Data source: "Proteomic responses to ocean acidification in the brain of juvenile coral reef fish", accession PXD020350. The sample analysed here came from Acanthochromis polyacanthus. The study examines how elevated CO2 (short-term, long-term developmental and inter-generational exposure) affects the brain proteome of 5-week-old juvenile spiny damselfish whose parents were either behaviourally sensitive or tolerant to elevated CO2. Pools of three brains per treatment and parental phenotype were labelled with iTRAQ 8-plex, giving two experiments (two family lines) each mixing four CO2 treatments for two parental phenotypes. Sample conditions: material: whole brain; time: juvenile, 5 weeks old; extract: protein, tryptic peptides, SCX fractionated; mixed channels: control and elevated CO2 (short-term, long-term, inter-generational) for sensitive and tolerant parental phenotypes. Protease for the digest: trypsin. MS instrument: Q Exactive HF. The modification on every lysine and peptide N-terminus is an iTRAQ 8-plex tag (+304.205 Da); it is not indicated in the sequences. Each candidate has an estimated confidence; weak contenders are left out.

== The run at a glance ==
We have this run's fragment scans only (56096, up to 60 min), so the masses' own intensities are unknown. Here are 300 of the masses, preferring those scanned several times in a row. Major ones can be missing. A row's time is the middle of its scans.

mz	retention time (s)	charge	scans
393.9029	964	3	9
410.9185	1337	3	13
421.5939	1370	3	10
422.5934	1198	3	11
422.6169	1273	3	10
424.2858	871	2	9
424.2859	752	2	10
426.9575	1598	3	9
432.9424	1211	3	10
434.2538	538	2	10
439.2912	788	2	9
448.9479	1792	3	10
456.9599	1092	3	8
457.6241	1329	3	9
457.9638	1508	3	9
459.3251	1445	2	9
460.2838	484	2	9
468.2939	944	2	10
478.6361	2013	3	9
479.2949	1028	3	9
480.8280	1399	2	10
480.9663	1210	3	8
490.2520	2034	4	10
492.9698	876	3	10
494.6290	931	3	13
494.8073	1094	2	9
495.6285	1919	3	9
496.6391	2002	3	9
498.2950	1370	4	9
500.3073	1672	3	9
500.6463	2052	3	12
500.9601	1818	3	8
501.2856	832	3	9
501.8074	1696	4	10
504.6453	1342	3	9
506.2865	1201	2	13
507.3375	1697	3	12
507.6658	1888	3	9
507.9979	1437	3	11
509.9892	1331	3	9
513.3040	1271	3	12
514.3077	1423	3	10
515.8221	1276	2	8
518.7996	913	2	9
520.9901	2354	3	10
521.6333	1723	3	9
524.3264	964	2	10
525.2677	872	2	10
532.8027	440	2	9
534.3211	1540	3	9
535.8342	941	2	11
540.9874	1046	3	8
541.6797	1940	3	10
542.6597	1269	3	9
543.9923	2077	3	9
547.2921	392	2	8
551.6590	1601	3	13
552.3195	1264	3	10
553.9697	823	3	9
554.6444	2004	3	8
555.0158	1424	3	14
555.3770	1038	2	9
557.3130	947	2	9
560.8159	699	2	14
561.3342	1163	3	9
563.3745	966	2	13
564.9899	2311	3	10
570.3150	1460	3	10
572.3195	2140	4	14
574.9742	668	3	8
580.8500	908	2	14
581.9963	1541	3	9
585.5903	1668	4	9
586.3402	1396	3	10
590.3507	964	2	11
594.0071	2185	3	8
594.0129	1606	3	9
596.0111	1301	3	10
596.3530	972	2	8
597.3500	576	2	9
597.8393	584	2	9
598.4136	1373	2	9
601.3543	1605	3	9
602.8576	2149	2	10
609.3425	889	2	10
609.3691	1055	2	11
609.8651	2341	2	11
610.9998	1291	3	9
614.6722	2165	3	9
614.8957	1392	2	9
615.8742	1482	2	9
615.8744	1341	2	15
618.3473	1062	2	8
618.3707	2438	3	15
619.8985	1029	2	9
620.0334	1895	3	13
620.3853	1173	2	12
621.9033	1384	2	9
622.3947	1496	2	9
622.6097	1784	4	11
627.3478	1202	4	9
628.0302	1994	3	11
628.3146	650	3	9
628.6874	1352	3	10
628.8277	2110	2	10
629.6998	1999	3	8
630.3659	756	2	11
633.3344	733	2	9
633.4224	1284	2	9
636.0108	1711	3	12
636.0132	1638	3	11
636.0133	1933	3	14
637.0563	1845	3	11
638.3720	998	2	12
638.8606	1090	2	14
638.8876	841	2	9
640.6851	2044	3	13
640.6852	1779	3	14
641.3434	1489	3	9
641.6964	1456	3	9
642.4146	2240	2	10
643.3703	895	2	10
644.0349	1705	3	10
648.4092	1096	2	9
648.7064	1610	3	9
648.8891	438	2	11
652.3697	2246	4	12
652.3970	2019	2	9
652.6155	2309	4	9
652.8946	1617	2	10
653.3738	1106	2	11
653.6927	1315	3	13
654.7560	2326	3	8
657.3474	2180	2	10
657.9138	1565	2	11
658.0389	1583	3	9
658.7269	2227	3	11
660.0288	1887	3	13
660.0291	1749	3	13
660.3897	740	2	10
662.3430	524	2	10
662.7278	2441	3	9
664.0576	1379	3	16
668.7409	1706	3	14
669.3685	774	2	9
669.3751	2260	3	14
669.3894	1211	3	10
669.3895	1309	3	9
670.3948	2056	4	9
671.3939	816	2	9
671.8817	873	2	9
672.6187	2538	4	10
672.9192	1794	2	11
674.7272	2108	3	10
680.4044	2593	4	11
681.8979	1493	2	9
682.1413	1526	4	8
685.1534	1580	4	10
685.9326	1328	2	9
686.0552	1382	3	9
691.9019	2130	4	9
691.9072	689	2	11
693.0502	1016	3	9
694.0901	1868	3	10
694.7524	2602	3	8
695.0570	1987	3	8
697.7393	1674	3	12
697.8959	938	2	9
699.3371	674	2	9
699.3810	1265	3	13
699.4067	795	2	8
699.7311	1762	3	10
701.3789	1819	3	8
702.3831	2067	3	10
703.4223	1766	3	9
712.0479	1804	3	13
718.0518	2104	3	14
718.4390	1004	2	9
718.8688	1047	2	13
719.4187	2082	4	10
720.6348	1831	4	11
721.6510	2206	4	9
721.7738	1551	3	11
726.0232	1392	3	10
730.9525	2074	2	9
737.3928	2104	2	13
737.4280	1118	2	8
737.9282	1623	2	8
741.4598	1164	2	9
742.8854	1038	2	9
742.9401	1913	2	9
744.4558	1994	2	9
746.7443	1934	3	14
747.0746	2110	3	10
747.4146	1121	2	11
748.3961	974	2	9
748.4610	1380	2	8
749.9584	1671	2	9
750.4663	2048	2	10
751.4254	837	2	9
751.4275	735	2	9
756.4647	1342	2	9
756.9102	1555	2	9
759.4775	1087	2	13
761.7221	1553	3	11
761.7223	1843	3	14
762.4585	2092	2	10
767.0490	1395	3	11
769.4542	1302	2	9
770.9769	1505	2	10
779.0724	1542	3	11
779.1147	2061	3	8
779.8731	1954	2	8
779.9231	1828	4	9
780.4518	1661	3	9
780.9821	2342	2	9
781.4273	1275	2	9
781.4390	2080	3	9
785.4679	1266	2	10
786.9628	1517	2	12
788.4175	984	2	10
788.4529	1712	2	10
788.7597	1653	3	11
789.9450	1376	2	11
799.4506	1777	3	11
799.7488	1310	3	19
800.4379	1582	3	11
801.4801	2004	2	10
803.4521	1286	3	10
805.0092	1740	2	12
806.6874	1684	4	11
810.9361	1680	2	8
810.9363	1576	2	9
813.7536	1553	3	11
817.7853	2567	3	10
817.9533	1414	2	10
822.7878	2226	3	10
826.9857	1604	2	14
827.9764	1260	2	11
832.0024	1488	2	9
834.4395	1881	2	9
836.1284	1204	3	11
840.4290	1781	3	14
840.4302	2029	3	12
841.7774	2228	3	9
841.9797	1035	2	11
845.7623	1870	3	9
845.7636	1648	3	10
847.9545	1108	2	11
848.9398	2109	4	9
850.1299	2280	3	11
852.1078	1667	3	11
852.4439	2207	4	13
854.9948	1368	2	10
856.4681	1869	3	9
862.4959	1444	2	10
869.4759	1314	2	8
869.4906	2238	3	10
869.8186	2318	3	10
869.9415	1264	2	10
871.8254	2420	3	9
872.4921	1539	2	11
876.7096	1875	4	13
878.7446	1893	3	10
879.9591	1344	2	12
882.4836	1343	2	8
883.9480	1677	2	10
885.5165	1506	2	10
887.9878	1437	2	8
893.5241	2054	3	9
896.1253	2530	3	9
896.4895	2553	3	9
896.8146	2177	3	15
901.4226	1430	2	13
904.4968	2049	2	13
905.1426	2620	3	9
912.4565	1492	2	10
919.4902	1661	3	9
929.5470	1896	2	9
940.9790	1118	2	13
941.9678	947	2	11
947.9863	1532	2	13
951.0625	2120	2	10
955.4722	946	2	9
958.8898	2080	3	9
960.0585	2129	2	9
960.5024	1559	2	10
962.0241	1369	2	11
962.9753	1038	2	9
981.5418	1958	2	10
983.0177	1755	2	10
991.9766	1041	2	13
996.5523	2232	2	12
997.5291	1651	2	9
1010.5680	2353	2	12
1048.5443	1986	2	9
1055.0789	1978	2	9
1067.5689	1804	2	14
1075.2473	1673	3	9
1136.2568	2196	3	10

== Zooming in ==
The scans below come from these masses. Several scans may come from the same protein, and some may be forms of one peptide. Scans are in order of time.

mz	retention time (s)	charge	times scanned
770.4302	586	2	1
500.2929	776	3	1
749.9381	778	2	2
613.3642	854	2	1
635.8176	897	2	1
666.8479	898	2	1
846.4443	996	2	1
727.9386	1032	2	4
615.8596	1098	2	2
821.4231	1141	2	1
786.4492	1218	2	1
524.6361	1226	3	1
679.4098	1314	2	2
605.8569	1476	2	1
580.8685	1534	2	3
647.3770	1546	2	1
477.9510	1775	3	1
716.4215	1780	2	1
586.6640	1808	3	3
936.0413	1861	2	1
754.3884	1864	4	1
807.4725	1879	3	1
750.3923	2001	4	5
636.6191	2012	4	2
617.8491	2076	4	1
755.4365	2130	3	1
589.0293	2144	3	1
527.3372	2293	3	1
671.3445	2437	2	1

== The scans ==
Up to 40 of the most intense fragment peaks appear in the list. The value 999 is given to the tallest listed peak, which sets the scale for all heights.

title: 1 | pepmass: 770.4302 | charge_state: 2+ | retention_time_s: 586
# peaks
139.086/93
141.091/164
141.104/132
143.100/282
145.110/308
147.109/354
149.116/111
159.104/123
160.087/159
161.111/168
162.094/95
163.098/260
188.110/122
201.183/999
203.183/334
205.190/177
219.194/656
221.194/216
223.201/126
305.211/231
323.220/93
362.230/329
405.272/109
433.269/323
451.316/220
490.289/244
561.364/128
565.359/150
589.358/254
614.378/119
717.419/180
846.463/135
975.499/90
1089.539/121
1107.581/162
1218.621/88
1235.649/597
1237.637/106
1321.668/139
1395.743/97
Ions assigned: 451.316 = y(1), 565.359 = y(2), 1107.581 = y(7), 362.230 = b(1), 433.269 = b(2), 490.289 = b(3), 589.358 = b(4), 717.419 = b(5), 846.463 = b(6), 975.499 = b(7), 1089.539 = b(8), 405.272 = a(2), 561.364 = a(4), 305.211 = cleaved tag
What it could be:
#1 GAGVQEENK (99%)

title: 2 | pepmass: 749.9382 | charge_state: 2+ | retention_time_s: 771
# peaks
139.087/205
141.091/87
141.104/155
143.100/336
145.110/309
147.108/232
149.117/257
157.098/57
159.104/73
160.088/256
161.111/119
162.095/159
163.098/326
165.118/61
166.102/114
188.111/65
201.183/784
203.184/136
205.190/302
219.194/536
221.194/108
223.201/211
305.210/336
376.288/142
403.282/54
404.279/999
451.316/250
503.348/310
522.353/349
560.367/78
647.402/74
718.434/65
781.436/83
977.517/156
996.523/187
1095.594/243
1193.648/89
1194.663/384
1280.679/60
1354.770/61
Ions assigned: 451.316 = y(1), 522.353 = y(2), 781.436 = y(5), 996.523 = y(8), 1095.594 = y(9), 404.279 = b(1), 503.348 = b(2), 560.367 = b(3), 647.402 = b(4), 718.434 = b(5), 977.517 = b(8), 376.288 = a(1), 305.210 = cleaved tag
What it could be:
#1 VVGSAGSDAK (99%)

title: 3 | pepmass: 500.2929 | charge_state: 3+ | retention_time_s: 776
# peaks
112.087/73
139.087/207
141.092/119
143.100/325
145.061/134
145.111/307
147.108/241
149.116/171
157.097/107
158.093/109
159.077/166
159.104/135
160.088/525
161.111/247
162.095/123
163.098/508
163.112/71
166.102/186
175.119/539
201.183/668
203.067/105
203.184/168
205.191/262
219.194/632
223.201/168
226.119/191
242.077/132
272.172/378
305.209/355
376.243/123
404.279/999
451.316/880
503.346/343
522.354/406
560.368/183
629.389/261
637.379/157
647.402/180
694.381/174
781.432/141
Same neutral mass as scan 2, in a different charge state and at about the same time. The peaks in common include that scan's b(1), b(2), b(3), b(4), y(1), y(2) and y(5).
Ions assigned: 451.316 = y(1), 522.354 = y(2), 637.379 = y(3), 781.432 = y(5), 404.279 = b(1), 503.346 = b(2), 560.368 = b(3), 647.402 = b(4), 629.389 = b(4)-18, 305.209 = cleaved tag
What it could be:
#1 VVGSAGSDAK (99%)

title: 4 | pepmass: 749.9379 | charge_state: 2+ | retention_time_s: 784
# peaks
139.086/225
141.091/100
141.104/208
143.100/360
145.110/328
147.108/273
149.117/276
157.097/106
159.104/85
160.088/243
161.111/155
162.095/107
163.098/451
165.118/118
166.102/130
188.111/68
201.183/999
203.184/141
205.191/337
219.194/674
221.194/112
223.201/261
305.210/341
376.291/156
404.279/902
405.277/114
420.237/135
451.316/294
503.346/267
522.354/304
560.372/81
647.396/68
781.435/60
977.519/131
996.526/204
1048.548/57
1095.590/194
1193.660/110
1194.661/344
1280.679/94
Same precursor as scan 2 and at about the same time. Recurring here: that scan's b(3), b(4), b(8), y(1), y(2), y(5), y(8) and y(9).
Ions assigned: 451.316 = y(1), 522.354 = y(2), 781.435 = y(5), 996.526 = y(8), 1095.590 = y(9), 404.279 = b(1), 503.346 = b(2), 560.372 = b(3), 647.396 = b(4), 977.519 = b(8), 1048.548 = b(9), 376.291 = a(1), 305.210 = cleaved tag
What it could be:
#1 VVGSAGSDAK (99%)

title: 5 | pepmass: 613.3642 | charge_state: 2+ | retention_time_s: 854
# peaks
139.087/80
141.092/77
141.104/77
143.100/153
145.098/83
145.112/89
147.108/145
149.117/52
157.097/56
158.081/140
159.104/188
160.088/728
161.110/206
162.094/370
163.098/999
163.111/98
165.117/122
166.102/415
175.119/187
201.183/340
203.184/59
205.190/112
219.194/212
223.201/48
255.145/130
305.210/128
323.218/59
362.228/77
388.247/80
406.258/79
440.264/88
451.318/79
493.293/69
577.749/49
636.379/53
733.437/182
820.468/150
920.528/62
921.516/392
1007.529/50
Ions assigned: 175.119 = y(1), 440.264 = y(4), 636.379 = y(6), 733.437 = y(7), 820.468 = y(8), 406.258 = b(1), 493.293 = b(2), 255.145 = y(2)-17
What it could be:
#1 TSPPVPAPR (90%)

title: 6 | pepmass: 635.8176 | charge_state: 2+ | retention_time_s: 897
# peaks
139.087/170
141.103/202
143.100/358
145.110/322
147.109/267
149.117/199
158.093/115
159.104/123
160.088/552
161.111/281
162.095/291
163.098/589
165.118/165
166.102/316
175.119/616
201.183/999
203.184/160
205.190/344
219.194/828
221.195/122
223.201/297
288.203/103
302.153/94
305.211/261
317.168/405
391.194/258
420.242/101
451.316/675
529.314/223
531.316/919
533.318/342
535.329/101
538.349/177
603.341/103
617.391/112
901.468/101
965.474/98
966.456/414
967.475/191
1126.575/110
Ions assigned: 175.119 = y(1), 391.194 = y(3), 967.475 = b(6), 158.093 = y(1)-17, 305.211 = cleaved tag
What it could be:
#1 MELSDSER (90%)

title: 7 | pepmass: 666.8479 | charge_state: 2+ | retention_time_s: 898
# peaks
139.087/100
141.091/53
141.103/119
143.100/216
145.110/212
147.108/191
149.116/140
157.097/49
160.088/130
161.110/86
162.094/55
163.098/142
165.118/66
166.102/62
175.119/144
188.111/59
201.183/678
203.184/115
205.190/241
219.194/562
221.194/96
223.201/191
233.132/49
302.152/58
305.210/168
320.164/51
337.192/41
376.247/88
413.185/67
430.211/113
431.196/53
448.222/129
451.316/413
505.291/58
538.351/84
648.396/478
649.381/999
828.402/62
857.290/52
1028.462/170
Ions assigned: 175.119 = y(1), 828.402 = y(6), 376.247 = b(1), 505.291 = b(2), 305.210 = cleaved tag
What it could be:
#1 AEFQYSQR (90%)

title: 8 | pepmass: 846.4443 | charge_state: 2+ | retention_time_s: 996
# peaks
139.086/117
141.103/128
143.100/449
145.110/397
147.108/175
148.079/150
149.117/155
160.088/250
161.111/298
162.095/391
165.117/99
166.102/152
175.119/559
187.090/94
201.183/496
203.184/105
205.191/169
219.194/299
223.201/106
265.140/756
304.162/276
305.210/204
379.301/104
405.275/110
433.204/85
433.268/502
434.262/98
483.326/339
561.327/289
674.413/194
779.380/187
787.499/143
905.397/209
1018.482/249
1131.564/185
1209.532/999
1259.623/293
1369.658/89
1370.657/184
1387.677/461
Ions assigned: 175.119 = y(1), 304.162 = y(2), 433.204 = y(3), 905.397 = y(7), 1018.482 = y(8), 1131.564 = y(9), 1259.623 = y(10), 433.268 = b(1), 561.327 = b(2), 674.413 = b(3), 787.499 = b(4), 405.275 = a(1)
What it could be:
#1 QQILSQQEEER (99%)

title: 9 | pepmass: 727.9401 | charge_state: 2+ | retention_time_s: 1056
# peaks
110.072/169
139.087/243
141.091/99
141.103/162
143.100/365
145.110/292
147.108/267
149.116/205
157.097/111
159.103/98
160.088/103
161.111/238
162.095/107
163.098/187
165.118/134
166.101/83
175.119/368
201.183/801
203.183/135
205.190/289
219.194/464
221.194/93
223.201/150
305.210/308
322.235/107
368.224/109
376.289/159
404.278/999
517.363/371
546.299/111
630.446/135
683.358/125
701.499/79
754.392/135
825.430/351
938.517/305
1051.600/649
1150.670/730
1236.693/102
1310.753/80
Ions assigned: 175.119 = y(1), 546.299 = y(5), 683.358 = y(6), 754.392 = y(7), 825.430 = y(8), 938.517 = y(9), 1051.600 = y(10), 404.278 = b(1), 517.363 = b(2), 630.446 = b(3), 376.289 = a(1), 110.072 = immonium H, 305.210 = cleaved tag
What it could be:
#1 VLIAAHGNSLR (80%)
#2 VIIAAHGNSLR (15%)

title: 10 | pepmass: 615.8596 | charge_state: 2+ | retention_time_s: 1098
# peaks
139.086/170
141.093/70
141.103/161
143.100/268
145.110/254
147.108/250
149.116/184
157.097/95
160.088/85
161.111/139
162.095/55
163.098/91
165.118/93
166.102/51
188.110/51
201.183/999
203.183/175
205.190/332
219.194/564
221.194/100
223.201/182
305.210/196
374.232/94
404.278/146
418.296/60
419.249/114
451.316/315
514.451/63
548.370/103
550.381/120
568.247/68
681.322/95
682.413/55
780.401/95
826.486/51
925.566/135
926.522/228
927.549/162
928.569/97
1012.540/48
Ions assigned: nothing assigned
What it could be: none found

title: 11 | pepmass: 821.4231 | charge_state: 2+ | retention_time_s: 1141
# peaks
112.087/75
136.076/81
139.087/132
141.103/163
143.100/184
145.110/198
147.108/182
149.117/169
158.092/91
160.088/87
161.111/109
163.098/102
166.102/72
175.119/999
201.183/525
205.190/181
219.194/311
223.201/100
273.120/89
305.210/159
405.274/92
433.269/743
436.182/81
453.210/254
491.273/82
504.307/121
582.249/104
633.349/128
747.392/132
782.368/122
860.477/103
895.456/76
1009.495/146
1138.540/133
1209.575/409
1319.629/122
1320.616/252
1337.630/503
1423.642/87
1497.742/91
Ions assigned: 175.119 = y(1), 453.210 = y(3), 582.249 = y(4), 782.368 = y(6), 895.456 = y(7), 1009.495 = y(8), 1138.540 = y(9), 1209.575 = y(10), 433.269 = b(1), 504.307 = b(2), 633.349 = b(3), 747.392 = b(4), 860.477 = b(5), 158.092 = y(1)-17, 273.120 = y(2)-17, 436.182 = y(3)-17, 405.274 = a(1), 112.087 = immonium R-17, 136.076 = immonium Y, 305.210 = cleaved tag
What it could be:
#1 QAENLTVEYDR (99%)

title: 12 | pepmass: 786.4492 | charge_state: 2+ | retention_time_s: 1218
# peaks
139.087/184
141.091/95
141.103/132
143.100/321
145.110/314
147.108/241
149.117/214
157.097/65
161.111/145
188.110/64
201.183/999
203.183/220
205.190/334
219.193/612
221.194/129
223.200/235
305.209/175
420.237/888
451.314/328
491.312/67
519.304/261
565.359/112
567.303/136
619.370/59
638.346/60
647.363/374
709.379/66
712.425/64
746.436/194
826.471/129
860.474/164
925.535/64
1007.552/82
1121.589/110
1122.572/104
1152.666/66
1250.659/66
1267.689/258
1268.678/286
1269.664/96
Ions assigned: 451.314 = y(1), 565.359 = y(2), 712.425 = y(3), 826.471 = y(4), 925.535 = y(5), 1152.666 = y(7), 420.237 = b(1), 519.304 = b(2), 647.363 = b(3), 746.436 = b(4), 860.474 = b(5), 1007.552 = b(6), 1121.589 = b(7), 491.312 = a(2), 619.370 = a(3), 305.209 = cleaved tag
What it could be:
#1 DVQVNFNK (99%)

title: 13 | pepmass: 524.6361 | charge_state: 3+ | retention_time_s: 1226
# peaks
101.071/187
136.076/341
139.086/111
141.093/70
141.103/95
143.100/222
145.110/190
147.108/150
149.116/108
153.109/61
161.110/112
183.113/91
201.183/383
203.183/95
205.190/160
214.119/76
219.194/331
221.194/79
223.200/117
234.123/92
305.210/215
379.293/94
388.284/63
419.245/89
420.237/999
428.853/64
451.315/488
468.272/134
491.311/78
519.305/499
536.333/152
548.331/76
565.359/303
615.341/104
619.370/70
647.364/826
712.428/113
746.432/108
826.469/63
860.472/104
Same neutral mass as scan 12, at another charge and at about the same time. Recurring here: scan 12's b(2), b(3), b(4), b(5), y(1), y(2), y(3) and y(4).
Ions assigned: 451.315 = y(1), 565.359 = y(2), 712.428 = y(3), 826.469 = y(4), 420.237 = b(1), 519.305 = b(2), 647.364 = b(3), 746.432 = b(4), 860.472 = b(5), 548.331 = y(2)-17, 491.311 = a(2), 619.370 = a(3), 214.119 = int(VN), 101.071 = immonium Q, 305.210 = cleaved tag
What it could be:
#1 DVQVNFNK (99%)

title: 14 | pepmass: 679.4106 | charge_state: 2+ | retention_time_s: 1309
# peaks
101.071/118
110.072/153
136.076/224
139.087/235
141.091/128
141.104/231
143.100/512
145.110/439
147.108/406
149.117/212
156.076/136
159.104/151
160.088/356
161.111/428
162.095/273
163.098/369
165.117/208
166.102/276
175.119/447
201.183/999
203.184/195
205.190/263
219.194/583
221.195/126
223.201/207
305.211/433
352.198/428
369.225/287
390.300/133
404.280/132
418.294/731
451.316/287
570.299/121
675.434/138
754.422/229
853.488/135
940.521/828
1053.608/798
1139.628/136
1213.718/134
Ions assigned: 175.119 = y(1), 369.225 = y(3), 570.299 = y(5), 754.422 = y(7), 853.488 = y(8), 940.521 = y(9), 418.294 = b(1), 675.434 = b(4), 352.198 = y(3)-17, 390.300 = a(1), 305.211 = cleaved tag
What it could be:
#1 ISVAISNPPR (99%)

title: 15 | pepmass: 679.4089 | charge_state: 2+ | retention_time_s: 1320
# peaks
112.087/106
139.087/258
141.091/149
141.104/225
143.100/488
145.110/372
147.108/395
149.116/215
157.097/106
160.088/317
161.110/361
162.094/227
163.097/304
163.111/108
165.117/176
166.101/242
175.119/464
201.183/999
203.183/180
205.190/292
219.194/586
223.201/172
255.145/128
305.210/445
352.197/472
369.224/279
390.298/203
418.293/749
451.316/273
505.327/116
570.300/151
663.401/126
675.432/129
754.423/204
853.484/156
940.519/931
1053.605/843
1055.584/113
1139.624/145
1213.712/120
Same precursor as scan 14 and at about the same time. Shared peaks include scan 14's b(1), b(4), y(1), y(3), y(5), y(7), y(8) and y(9).
Ions assigned: 175.119 = y(1), 369.224 = y(3), 570.300 = y(5), 754.423 = y(7), 853.484 = y(8), 940.519 = y(9), 418.293 = b(1), 505.327 = b(2), 675.432 = b(4), 255.145 = y(2)-17, 352.197 = y(3)-17, 390.298 = a(1), 112.087 = immonium R-17, 305.210 = cleaved tag
What it could be:
#1 ISVAISNPPR (99%)

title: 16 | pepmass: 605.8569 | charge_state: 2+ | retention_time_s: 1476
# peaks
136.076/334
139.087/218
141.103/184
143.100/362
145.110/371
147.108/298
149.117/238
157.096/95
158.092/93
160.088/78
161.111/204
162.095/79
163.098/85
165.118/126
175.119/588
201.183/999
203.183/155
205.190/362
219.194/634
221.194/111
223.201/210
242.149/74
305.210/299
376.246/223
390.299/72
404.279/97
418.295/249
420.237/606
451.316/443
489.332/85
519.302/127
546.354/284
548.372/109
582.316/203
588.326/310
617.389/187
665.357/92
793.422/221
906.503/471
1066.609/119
Ions assigned: 175.119 = y(1), 665.357 = y(5), 793.422 = y(6), 418.295 = b(1), 546.354 = b(2), 158.092 = y(1)-17, 390.299 = a(1), 305.210 = cleaved tag
What it could be:
#1 IQITFER (98%)

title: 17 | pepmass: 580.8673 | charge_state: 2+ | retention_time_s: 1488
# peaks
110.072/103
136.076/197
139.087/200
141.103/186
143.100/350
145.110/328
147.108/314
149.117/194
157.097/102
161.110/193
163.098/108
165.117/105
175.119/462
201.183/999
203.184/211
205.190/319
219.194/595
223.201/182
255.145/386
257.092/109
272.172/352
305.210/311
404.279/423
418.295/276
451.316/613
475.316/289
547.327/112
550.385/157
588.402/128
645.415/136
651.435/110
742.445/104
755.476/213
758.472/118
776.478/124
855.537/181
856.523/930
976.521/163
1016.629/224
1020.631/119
Ions assigned: 175.119 = y(1), 272.172 = y(2), 755.476 = y(7), 776.478 = b(5), 255.145 = y(2)-17, 758.472 = b(5)-18, 305.210 = cleaved tag
What it could be:
#1 TGLSLLPR (99%)

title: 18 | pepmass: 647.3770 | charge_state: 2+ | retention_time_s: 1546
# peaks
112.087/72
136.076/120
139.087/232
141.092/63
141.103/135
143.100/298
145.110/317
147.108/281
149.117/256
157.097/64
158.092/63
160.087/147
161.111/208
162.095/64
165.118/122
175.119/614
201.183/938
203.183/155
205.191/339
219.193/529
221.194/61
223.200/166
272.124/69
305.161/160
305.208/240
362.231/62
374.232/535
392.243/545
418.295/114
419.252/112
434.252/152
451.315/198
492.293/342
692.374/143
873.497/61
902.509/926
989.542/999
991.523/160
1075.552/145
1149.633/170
Ions assigned: 175.119 = y(1), 492.293 = y(4), 692.374 = y(6), 902.509 = y(8), 392.243 = b(1), 873.497 = b(6), 158.092 = y(1)-17, 305.161 = y(2)-17, 272.124 = int(AEA), 112.087 = immonium R-17
What it could be:
#1 SPIAEAVFR (99%)

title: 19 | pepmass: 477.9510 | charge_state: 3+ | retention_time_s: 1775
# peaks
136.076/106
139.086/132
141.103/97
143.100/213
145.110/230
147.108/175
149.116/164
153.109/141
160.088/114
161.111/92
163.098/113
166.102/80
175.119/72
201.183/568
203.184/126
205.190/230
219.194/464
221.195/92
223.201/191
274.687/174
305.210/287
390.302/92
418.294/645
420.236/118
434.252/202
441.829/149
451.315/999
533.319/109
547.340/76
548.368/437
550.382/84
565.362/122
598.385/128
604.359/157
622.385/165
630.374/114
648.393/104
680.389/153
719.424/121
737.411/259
Ions assigned: 451.315 = y(1), 548.368 = y(2), 274.687 = y(2)^2+, 418.294 = b(1), 565.362 = b(2), 680.389 = b(3), 737.411 = b(4), 390.302 = a(1), 305.210 = cleaved tag
What it could be:
#1 LFDGFPK (99%)

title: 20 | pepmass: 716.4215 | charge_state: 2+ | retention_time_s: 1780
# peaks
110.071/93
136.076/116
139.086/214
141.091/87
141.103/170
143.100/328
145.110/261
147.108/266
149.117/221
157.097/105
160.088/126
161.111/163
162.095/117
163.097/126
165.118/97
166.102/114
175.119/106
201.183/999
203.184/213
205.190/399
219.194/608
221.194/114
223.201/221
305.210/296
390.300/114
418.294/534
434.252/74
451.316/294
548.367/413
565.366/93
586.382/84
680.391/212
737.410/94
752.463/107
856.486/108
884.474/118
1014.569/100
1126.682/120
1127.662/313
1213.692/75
Same neutral mass as scan 19, at another charge and at about the same time. The peaks in common include scan 19's b(1), b(2), b(3), b(4), y(1) and y(2).
Ions assigned: 451.316 = y(1), 548.367 = y(2), 752.463 = y(4), 434.252 = y(5)^2+, 1014.569 = y(6), 418.294 = b(1), 565.366 = b(2), 680.391 = b(3), 737.410 = b(4), 884.474 = b(5), 390.300 = a(1), 856.486 = a(5), 305.210 = cleaved tag
What it could be:
#1 LFDGFPK (90%)

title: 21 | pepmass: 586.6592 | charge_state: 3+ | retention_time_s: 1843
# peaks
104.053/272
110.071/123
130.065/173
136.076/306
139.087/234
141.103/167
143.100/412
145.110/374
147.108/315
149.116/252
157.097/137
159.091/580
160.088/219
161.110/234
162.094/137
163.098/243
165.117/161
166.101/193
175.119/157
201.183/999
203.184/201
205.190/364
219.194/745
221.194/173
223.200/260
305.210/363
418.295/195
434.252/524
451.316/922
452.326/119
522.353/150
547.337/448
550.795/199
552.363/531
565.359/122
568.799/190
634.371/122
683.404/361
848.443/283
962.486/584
Ions assigned: 451.316 = y(1), 552.363 = y(2), 683.404 = y(3), 434.252 = b(1), 547.337 = b(2), 848.443 = b(4), 962.486 = b(5), 104.053 = immonium M, 159.091 = immonium W, 305.210 = cleaved tag
What it could be:
#1 ELWDNIMTK (99%)

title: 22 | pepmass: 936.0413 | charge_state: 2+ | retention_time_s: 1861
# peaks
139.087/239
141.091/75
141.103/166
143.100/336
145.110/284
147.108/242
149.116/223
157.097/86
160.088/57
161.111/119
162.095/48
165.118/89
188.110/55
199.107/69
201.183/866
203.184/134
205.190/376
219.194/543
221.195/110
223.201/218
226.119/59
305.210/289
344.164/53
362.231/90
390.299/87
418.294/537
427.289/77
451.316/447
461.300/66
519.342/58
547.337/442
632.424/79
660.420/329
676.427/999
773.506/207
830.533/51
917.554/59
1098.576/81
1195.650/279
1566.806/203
Ions assigned: 451.316 = y(1), 676.427 = y(3), 1098.576 = y(7), 418.294 = b(1), 547.337 = b(2), 660.420 = b(3), 773.506 = b(4), 830.533 = b(5), 917.554 = b(6), 1195.650 = b(8), 390.299 = a(1), 519.342 = a(2), 632.424 = a(3), 226.119 = int(PQ), 305.210 = cleaved tag
What it could be:
#1 IELLGSYDPQK (99%)

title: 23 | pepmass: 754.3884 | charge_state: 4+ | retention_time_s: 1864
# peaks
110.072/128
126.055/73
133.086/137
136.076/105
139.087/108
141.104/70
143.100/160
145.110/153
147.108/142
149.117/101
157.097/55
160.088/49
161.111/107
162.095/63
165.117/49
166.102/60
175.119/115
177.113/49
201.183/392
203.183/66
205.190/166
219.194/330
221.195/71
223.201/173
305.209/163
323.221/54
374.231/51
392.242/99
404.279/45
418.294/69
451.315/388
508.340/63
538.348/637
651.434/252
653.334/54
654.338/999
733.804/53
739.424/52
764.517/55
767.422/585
Ions assigned: 451.315 = y(1), 538.348 = y(2), 651.434 = y(3), 764.517 = y(4), 392.242 = b(1), 654.338 = b(3), 767.422 = b(4), 739.424 = a(4), 110.072 = immonium H, 136.076 = immonium Y, 305.209 = cleaved tag
What it could be:
#1 SFDIPPPPM[Oxidation]GPDHDYYTIISK (90%)

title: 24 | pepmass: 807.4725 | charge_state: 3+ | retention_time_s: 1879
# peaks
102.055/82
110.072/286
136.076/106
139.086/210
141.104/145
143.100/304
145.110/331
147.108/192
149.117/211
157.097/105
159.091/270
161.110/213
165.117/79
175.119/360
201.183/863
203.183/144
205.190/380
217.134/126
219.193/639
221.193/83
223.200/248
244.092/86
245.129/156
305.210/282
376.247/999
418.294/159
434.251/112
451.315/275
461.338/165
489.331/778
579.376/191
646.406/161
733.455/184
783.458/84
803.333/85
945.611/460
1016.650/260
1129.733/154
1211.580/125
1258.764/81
Ions assigned: 175.119 = y(1), 945.611 = y(5), 1016.650 = y(6), 1129.733 = y(7), 1258.764 = y(8), 376.247 = b(1), 489.331 = b(2), 733.455 = b(4), 461.338 = a(2), 803.333 = int(PFWNEE), 102.055 = immonium E, 159.091 = immonium W, 305.210 = cleaved tag
What it could be:
#1 ALPFWNEEIAPQIKR (90%)

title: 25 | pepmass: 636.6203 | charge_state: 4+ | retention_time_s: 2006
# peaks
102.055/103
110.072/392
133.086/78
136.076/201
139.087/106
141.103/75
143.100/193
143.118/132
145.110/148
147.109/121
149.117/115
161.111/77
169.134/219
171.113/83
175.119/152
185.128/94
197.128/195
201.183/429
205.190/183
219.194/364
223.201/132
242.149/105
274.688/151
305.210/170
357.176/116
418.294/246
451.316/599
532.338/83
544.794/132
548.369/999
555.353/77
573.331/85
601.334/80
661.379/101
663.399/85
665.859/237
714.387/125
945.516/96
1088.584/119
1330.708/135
Ions assigned: 451.316 = y(1), 548.369 = y(2), 274.688 = y(2)^2+, 663.399 = y(3), 1088.584 = b(6), 544.794 = b(6)^2+, 601.334 = b(7)^2+, 1330.708 = b(8), 665.859 = b(8)^2+, 714.387 = b(9)^2+, 242.149 = int(IAG), 357.176 = int(AGLD), 102.055 = immonium E, 136.076 = immonium Y, 305.210 = cleaved tag
What it could be:
#1 RFGPYYIEPVIAGLDPK (90%)

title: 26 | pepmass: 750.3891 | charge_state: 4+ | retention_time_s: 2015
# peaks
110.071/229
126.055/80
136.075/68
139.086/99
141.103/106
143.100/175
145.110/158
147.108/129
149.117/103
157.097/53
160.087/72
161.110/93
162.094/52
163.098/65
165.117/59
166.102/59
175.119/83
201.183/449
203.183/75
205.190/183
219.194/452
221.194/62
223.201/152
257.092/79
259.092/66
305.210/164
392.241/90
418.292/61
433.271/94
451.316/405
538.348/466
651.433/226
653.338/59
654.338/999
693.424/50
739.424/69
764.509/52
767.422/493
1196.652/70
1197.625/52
Relative to scan 23, this peptide measures about 16.00 Da lighter. Recurring here: that scan's b(1), b(3), b(4), y(1), y(2), y(3) and y(4).
Ions assigned: 451.316 = y(1), 538.348 = y(2), 651.433 = y(3), 764.509 = y(4), 392.241 = b(1), 654.338 = b(3), 767.422 = b(4), 739.424 = a(4), 110.071 = immonium H, 136.075 = immonium Y, 305.210 = cleaved tag
What it could be:
#1 SFDIPPPPMGPDHDYYTIISK (90%)

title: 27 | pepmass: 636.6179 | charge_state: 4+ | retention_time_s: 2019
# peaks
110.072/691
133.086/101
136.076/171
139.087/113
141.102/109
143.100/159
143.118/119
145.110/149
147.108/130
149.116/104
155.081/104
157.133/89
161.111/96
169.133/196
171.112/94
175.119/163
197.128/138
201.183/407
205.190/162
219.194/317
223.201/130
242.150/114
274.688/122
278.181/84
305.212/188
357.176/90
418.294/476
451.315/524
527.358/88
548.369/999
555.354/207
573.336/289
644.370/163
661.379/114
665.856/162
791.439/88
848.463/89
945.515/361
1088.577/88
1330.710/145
The same precursor as scan 25 and at about the same time. The peaks in common include scan 25's b(6), b(8), b(8)^2+, y(1), y(2) and y(2)^2+.
Ions assigned: 451.315 = y(1), 548.369 = y(2), 274.688 = y(2)^2+, 1088.577 = b(6), 1330.710 = b(8), 665.856 = b(8)^2+, 242.150 = int(IAG), 357.176 = int(AGLD), 136.076 = immonium Y, 305.212 = cleaved tag
What it could be:
#1 RFGPYYIEPVIAGLDPK (90%)

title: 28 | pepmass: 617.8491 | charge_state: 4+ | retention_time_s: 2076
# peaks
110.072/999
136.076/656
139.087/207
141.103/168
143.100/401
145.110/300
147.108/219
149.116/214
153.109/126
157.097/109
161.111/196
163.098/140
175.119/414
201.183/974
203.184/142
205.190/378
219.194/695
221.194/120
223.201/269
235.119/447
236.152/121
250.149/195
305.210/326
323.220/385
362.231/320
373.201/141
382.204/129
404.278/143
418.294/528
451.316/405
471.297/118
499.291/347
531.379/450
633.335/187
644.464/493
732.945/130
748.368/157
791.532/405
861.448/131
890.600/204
Ions assigned: nothing assigned
What it could be: no confident match

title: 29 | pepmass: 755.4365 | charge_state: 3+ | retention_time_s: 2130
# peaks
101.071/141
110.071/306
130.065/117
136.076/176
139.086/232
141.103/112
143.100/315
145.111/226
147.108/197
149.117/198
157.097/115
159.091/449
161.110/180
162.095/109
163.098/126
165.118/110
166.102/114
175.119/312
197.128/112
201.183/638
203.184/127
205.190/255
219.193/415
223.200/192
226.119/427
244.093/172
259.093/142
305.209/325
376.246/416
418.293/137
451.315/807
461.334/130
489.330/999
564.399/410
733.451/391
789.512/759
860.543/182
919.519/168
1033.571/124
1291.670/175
Compared with scan 24, this peptide measures about 156.11 Da lighter. Recurring here: that scan's b(1), b(2) and b(4). Shifted by that mass: that scan's y(5) to 789.512 (y(4) here), y(6) to 860.543 (y(5) here).
Ions assigned: 451.315 = y(1), 564.399 = y(2), 789.512 = y(4), 860.543 = y(5), 376.246 = b(1), 489.330 = b(2), 733.451 = b(4), 919.519 = b(5), 1033.571 = b(6), 1291.670 = b(8), 461.334 = a(2), 226.119 = int(PQ), 244.093 = int(NE), 259.093 = int(EE), 101.071 = immonium Q, 159.091 = immonium W, 305.209 = cleaved tag
What it could be:
#1 ALPFWNEEIAPQIK (99%)

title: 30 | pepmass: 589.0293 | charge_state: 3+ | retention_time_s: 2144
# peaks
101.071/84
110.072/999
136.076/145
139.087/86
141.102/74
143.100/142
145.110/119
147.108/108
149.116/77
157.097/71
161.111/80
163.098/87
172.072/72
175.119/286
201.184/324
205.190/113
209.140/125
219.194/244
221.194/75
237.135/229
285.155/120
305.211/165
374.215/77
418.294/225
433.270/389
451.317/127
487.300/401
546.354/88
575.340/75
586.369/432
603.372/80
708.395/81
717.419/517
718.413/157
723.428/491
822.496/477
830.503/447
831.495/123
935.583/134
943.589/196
Ions assigned: 175.119 = y(1), 374.215 = y(3), 487.300 = y(4), 586.369 = y(5), 723.428 = y(6), 822.496 = y(7), 935.583 = y(8), 433.270 = b(1), 546.354 = b(2), 603.372 = b(3), 717.419 = b(4), 830.503 = b(5), 943.589 = b(6), 172.072 = int(GN), 209.140 = int(VH-28), 237.135 = int(VH), 285.155 = int(LGN), 101.071 = immonium Q, 110.072 = immonium H, 305.211 = cleaved tag
What it could be:
#1 QLGNLIVHVLQAR (99%)

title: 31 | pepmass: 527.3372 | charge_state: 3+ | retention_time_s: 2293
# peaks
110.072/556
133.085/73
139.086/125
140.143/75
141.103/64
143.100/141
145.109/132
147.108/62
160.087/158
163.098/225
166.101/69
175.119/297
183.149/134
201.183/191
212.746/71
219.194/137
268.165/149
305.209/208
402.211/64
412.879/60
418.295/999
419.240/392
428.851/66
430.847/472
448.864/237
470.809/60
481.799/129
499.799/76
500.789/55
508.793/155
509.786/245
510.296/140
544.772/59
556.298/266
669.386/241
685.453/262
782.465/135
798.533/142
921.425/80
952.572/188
Ions assigned: 175.119 = y(1), 419.240 = y(3), 556.298 = y(4), 669.386 = y(5), 782.465 = y(6), 952.572 = y(8), 418.295 = b(1), 685.453 = b(4), 798.533 = b(5), 402.211 = y(3)-17, 268.165 = int(PLG), 110.072 = immonium H, 305.209 = cleaved tag
What it could be:
#1 LPLGLLLHPFR (99%)

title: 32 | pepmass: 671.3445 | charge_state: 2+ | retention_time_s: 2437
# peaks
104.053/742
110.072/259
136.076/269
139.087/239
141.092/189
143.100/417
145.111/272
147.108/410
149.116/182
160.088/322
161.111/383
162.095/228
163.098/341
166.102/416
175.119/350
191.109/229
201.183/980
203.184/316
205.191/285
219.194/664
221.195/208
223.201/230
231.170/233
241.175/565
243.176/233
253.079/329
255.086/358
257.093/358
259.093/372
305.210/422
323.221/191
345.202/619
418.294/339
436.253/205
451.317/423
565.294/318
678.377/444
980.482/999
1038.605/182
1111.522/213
Ions assigned: 231.170 = y(2), 436.253 = b(1), 565.294 = b(2), 678.377 = b(3), 980.482 = b(7), 1111.522 = b(8), 104.053 = immonium M, 305.210 = cleaved tag
What it could be:
#1 MEIMGGGMVL (99%)

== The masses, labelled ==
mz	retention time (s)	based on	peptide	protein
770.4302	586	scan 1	GAGVQEENK	Endoplasmic reticulum transmembrane protein (A0A3Q1FTN4)
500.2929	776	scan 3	VVGSAGSDAK	Prostaglandin reductase 1 (A0A3Q1F6D7)
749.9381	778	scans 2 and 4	VVGSAGSDAK	Prostaglandin reductase 1 (A0A3Q1F6D7)
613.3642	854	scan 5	TSPPVPAPR	Protein piccolo (A0A3Q1FX10)
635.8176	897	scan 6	MELSDSER	Protein piccolo (A0A3Q1FX10)
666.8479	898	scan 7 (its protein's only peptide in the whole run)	AEFQYSQR	palmitoyl-protein hydrolase (A0A3Q1GTX9) (rests on one peptide)
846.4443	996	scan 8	QQILSQQEEER	Protein piccolo (A0A3Q1FX10)
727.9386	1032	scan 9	VLIAAHGNSLR (I or L uncertain)	Phosphoglycerate mutase (A0A3Q1FM62)
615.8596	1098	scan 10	unlabelled	-
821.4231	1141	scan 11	QAENLTVEYDR	Endoplasmic reticulum transmembrane protein (A0A3Q1FTN4)
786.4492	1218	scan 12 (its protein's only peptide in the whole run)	DVQVNFNK	Prostaglandin E synthase 3 (A0A3Q1EMK8) (rests on one peptide)
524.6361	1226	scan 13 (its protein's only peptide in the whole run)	DVQVNFNK	Prostaglandin E synthase 3 (A0A3Q1EMK8) (rests on one peptide)
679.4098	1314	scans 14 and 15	ISVAISNPPR	Spliceosome associated factor 3, U4/U6 recycling protein (A0A3Q1GAH7)
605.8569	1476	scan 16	IQITFER	Spliceosome associated factor 3, U4/U6 recycling protein (A0A3Q1GAH7)
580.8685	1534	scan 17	TGLSLLPR	Spliceosome associated factor 3, U4/U6 recycling protein (A0A3Q1GAH7)
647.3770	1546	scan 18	SPIAEAVFR	Low molecular weight phosphotyrosine protein phosphatase (A0A3Q1FYA6)
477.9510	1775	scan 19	LFDGFPK	Prostaglandin reductase 1 (A0A3Q1F6D7)
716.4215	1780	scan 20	LFDGFPK	Prostaglandin reductase 1 (A0A3Q1F6D7)
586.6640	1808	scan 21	ELWDNIMTK	Spliceosome associated factor 3, U4/U6 recycling protein (A0A3Q1GAH7)
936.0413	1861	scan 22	IELLGSYDPQK	Low molecular weight phosphotyrosine protein phosphatase (A0A3Q1FYA6)
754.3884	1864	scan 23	SFDIPPPPM[Oxidation]GPDHDYYTIISK	Phosphoglycerate mutase (A0A3Q1FM62)
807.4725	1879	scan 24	ALPFWNEEIAPQIKR	Phosphoglycerate mutase (A0A3Q1FM62)
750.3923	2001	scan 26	SFDIPPPPMGPDHDYYTIISK	Phosphoglycerate mutase (A0A3Q1FM62)
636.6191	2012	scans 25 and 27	RFGPYYIEPVIAGLDPK	Proteasome subunit beta (A0A3Q1FS90)
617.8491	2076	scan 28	unlabelled	-
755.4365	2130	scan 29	ALPFWNEEIAPQIK	Phosphoglycerate mutase (A0A3Q1FM62)
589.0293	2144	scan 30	QLGNLIVHVLQAR	Protein piccolo (A0A3Q1FX10)
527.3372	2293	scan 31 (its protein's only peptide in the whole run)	LPLGLLLHPFR	SEC24 homolog B, COPII coat complex component (A0A3Q1EQB4) (rests on one peptide)
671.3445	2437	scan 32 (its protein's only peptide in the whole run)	MEIMGGGMVL	ER membrane protein complex subunit 4 (A0A3Q1GUX8) (rests on one peptide)

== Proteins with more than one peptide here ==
- Scans 1 and 11: 2 peptides of Endoplasmic reticulum transmembrane protein (A0A3Q1FTN4). These scans cover residues 159-167 and 200-210 of its 227 residues.
- Scans 2, 3, 4, 19 and 20: 2 peptides of Prostaglandin reductase 1 (A0A3Q1F6D7). These scans cover residues 12-18 and 150-159 of its 304 residues.
- Scans 5, 6, 8 and 30: 4 peptides of Protein piccolo (A0A3Q1FX10). These scans cover residues 232-240, 788-798, 959-966 and 2018-2030 of its 2412 residues.
- Scans 9, 23, 24, 26 and 29: 4 peptides of Phosphoglycerate mutase (A0A3Q1FM62). These scans cover residues 118-138, 163-177 and 181-191 of its 254 residues.
- Scans 14, 15, 16, 17 and 21: 4 peptides of Spliceosome associated factor 3, U4/U6 recycling protein (A0A3Q1GAH7). These scans cover residues 289-295, 442-450, 823-832 and 858-865 of its 913 residues.
- Scans 18 and 22: 2 peptides of Low molecular weight phosphotyrosine protein phosphatase (A0A3Q1FYA6). These scans cover residues 36-44 and 130-140 of its 189 residues.